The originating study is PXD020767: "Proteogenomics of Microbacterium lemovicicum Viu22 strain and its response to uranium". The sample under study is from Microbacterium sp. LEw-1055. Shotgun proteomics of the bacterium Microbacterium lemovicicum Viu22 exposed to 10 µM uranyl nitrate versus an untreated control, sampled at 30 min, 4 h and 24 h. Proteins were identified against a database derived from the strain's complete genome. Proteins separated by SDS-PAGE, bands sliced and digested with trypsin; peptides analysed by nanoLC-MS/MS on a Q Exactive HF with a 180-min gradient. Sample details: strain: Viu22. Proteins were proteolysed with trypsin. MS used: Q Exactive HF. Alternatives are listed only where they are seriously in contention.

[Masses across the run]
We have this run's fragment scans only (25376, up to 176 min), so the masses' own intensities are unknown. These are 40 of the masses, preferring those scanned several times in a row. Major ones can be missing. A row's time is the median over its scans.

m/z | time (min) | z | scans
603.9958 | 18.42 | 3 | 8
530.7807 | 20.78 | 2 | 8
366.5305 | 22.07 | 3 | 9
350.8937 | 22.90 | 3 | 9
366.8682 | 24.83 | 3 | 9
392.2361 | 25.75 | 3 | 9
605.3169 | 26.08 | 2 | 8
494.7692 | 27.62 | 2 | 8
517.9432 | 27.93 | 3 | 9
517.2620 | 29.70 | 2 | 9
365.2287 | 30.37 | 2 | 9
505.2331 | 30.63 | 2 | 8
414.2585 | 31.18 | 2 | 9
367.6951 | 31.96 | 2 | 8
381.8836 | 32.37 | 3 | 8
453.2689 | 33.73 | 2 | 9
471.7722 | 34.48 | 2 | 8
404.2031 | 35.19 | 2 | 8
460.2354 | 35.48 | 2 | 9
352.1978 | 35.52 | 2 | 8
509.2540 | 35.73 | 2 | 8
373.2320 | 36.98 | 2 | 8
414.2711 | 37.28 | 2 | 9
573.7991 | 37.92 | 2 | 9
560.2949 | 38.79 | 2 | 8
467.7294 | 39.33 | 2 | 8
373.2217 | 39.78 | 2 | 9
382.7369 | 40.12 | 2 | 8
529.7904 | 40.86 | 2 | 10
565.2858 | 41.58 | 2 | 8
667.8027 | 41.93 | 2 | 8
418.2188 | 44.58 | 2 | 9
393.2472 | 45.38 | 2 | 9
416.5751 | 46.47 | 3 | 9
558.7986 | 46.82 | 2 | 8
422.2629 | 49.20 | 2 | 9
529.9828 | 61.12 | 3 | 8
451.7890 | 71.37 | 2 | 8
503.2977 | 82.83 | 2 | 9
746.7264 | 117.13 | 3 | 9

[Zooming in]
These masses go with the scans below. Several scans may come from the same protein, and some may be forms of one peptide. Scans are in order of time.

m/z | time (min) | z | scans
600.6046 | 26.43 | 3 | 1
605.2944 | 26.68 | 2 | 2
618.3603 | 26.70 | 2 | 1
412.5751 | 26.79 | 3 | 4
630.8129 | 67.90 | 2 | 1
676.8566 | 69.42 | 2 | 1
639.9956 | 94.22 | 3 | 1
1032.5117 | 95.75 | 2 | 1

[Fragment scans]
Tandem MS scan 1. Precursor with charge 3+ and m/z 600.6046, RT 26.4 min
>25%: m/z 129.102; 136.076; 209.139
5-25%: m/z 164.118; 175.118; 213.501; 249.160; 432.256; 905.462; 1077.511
Leading candidate: IYDDSEGDTDEKGISR
Conf.: 90%
Could also be: none
Marked peaks: 136.076 imm. Y | 249.160 a2+ | 905.462 y8+ | 432.256 y4+ | 175.118 y1+ | 1077.511 y10+

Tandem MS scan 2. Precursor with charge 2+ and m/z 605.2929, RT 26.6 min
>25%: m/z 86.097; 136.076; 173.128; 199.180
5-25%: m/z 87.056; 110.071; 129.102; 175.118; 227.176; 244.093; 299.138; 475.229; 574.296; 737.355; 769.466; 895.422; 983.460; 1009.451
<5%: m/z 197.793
Leading candidate: SLNGTYVNGER
Conf.: 90%
Could also be: none
Marked peaks: 86.097 imm. L/I | 173.128 a2+ | 136.076 imm. Y | 175.118 y1+ | 737.355 y6+ | 1009.451 y9+ | 475.229 y4+ | 895.422 y8+ | 87.056 imm. N | 574.296 y5+

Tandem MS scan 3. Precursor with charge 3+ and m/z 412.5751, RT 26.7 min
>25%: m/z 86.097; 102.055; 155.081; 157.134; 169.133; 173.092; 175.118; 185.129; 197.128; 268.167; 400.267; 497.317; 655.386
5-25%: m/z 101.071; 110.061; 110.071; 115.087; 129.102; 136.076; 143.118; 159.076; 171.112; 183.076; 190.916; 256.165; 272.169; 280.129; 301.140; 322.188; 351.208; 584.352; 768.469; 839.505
Leading candidate: EAPVALASPPRK
Conf.: 99%
Could also be: none
Marked peaks: 86.097 imm. L/I | 497.317 y4+ | 173.092 a2+ | 268.167 internal APV | 655.386 y6+ | 400.267 y3+ | 102.055 a1+ | 129.102 y1-H2O+ | 584.352 y5+ | 183.076 b2-H2O+ | 839.505 y8+ | 768.469 y7+ | 256.165 internal ALA | 280.129 b3-H2O+

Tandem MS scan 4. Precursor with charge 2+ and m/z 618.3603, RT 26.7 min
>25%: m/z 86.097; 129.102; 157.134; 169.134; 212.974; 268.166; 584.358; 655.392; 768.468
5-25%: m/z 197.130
Same neutral mass as scan 3, at another charge and at about the same time. Recurring here: scan 3's y5+, y6+ and y7+.
Leading candidate: EAPVALASPPRK
Conf.: 90%
Could also be: none
Marked peaks: 584.358 y5+ | 86.097 imm. L/I | 129.102 y1-H2O+ | 655.392 y6+ | 268.166 internal APV | 768.468 y7+

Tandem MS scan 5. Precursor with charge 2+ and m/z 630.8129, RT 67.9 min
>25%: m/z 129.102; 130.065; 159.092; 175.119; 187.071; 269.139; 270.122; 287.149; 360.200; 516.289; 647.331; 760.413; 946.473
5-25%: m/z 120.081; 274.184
Leading candidate: QWGELMGVANR
Conf.: 99%
Could also be: none
Marked peaks: 187.071 internal GE | 946.473 y9+ | 516.289 y5+ | 175.119 y1+ | 159.092 imm. W | 647.331 y6+ | 760.413 y7+ | 287.149 a2+ | 360.200 y3+

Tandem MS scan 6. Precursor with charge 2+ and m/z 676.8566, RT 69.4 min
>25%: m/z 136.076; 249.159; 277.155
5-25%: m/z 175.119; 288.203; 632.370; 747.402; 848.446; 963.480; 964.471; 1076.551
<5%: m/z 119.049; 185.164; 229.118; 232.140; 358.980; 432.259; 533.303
Leading candidate: YLLDTDVTTVGR
Conf.: 99%
Could also be: none
Marked peaks: 136.076 imm. Y | 249.159 a2+ | 277.155 b2+ | 1076.551 y10+ | 963.480 y9+ | 848.446 y8+ | 175.119 y1+ | 632.370 y6+ | 747.402 y7+ | 229.118 internal LD | 533.303 y5+ | 232.140 y2+ | 432.259 y4+

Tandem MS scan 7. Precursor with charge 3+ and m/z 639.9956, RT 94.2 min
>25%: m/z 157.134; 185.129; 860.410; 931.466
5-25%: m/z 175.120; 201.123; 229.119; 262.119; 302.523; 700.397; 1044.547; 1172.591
Leading candidate: ALVEEGFGALAC[+57.0215]GAFHIR
Conf.: 90%
Could also be: none
Marked peaks: 157.134 a2+ | 185.129 b2+ | 931.466 y8+ | 860.410 y7+ | 700.397 y6+ | 229.119 internal VE | 1172.591 y11+ | 1044.547 y9+ | 262.119 internal GFG | 175.120 y1+ | 201.123 internal VE-CO

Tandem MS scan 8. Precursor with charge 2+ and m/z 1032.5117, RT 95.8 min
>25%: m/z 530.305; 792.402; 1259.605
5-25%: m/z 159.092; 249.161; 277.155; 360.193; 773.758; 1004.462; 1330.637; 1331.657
Leading candidate: LYTLGWAPGTPDFDQVQR
Conf.: 90%
Could also be: none
Marked peaks: 1259.605 y11+ | 530.305 y4+ | 792.402 y6+ | 1330.637 y12+ | 159.092 imm. W | 360.193 b3-H2O+ | 277.155 b2+ | 249.161 a2+

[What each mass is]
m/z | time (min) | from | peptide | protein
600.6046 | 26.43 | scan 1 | IYDDSEGDTDEKGISR | -
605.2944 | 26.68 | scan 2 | SLNGTYVNGER | FHA domain-containing protein (A0ACD4B9E2)
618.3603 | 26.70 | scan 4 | EAPVALASPPRK | -
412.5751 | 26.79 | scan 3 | EAPVALASPPRK | -
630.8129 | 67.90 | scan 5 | QWGELMGVANR | -
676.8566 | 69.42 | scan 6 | YLLDTDVTTVGR | FHA domain-containing protein (A0ACD4B9E2)
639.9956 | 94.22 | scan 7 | ALVEEGFGALAC[+57.0215]GAFHIR | -
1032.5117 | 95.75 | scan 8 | LYTLGWAPGTPDFDQVQR | -

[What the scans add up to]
- Scans 2 and 6: 2 peptides of FHA domain-containing protein (NMQ05_07060, A0ACD4B9E2, Microbacterium maritypicum). These scans cover residues 73-84 and 118-128 of its 161 residues.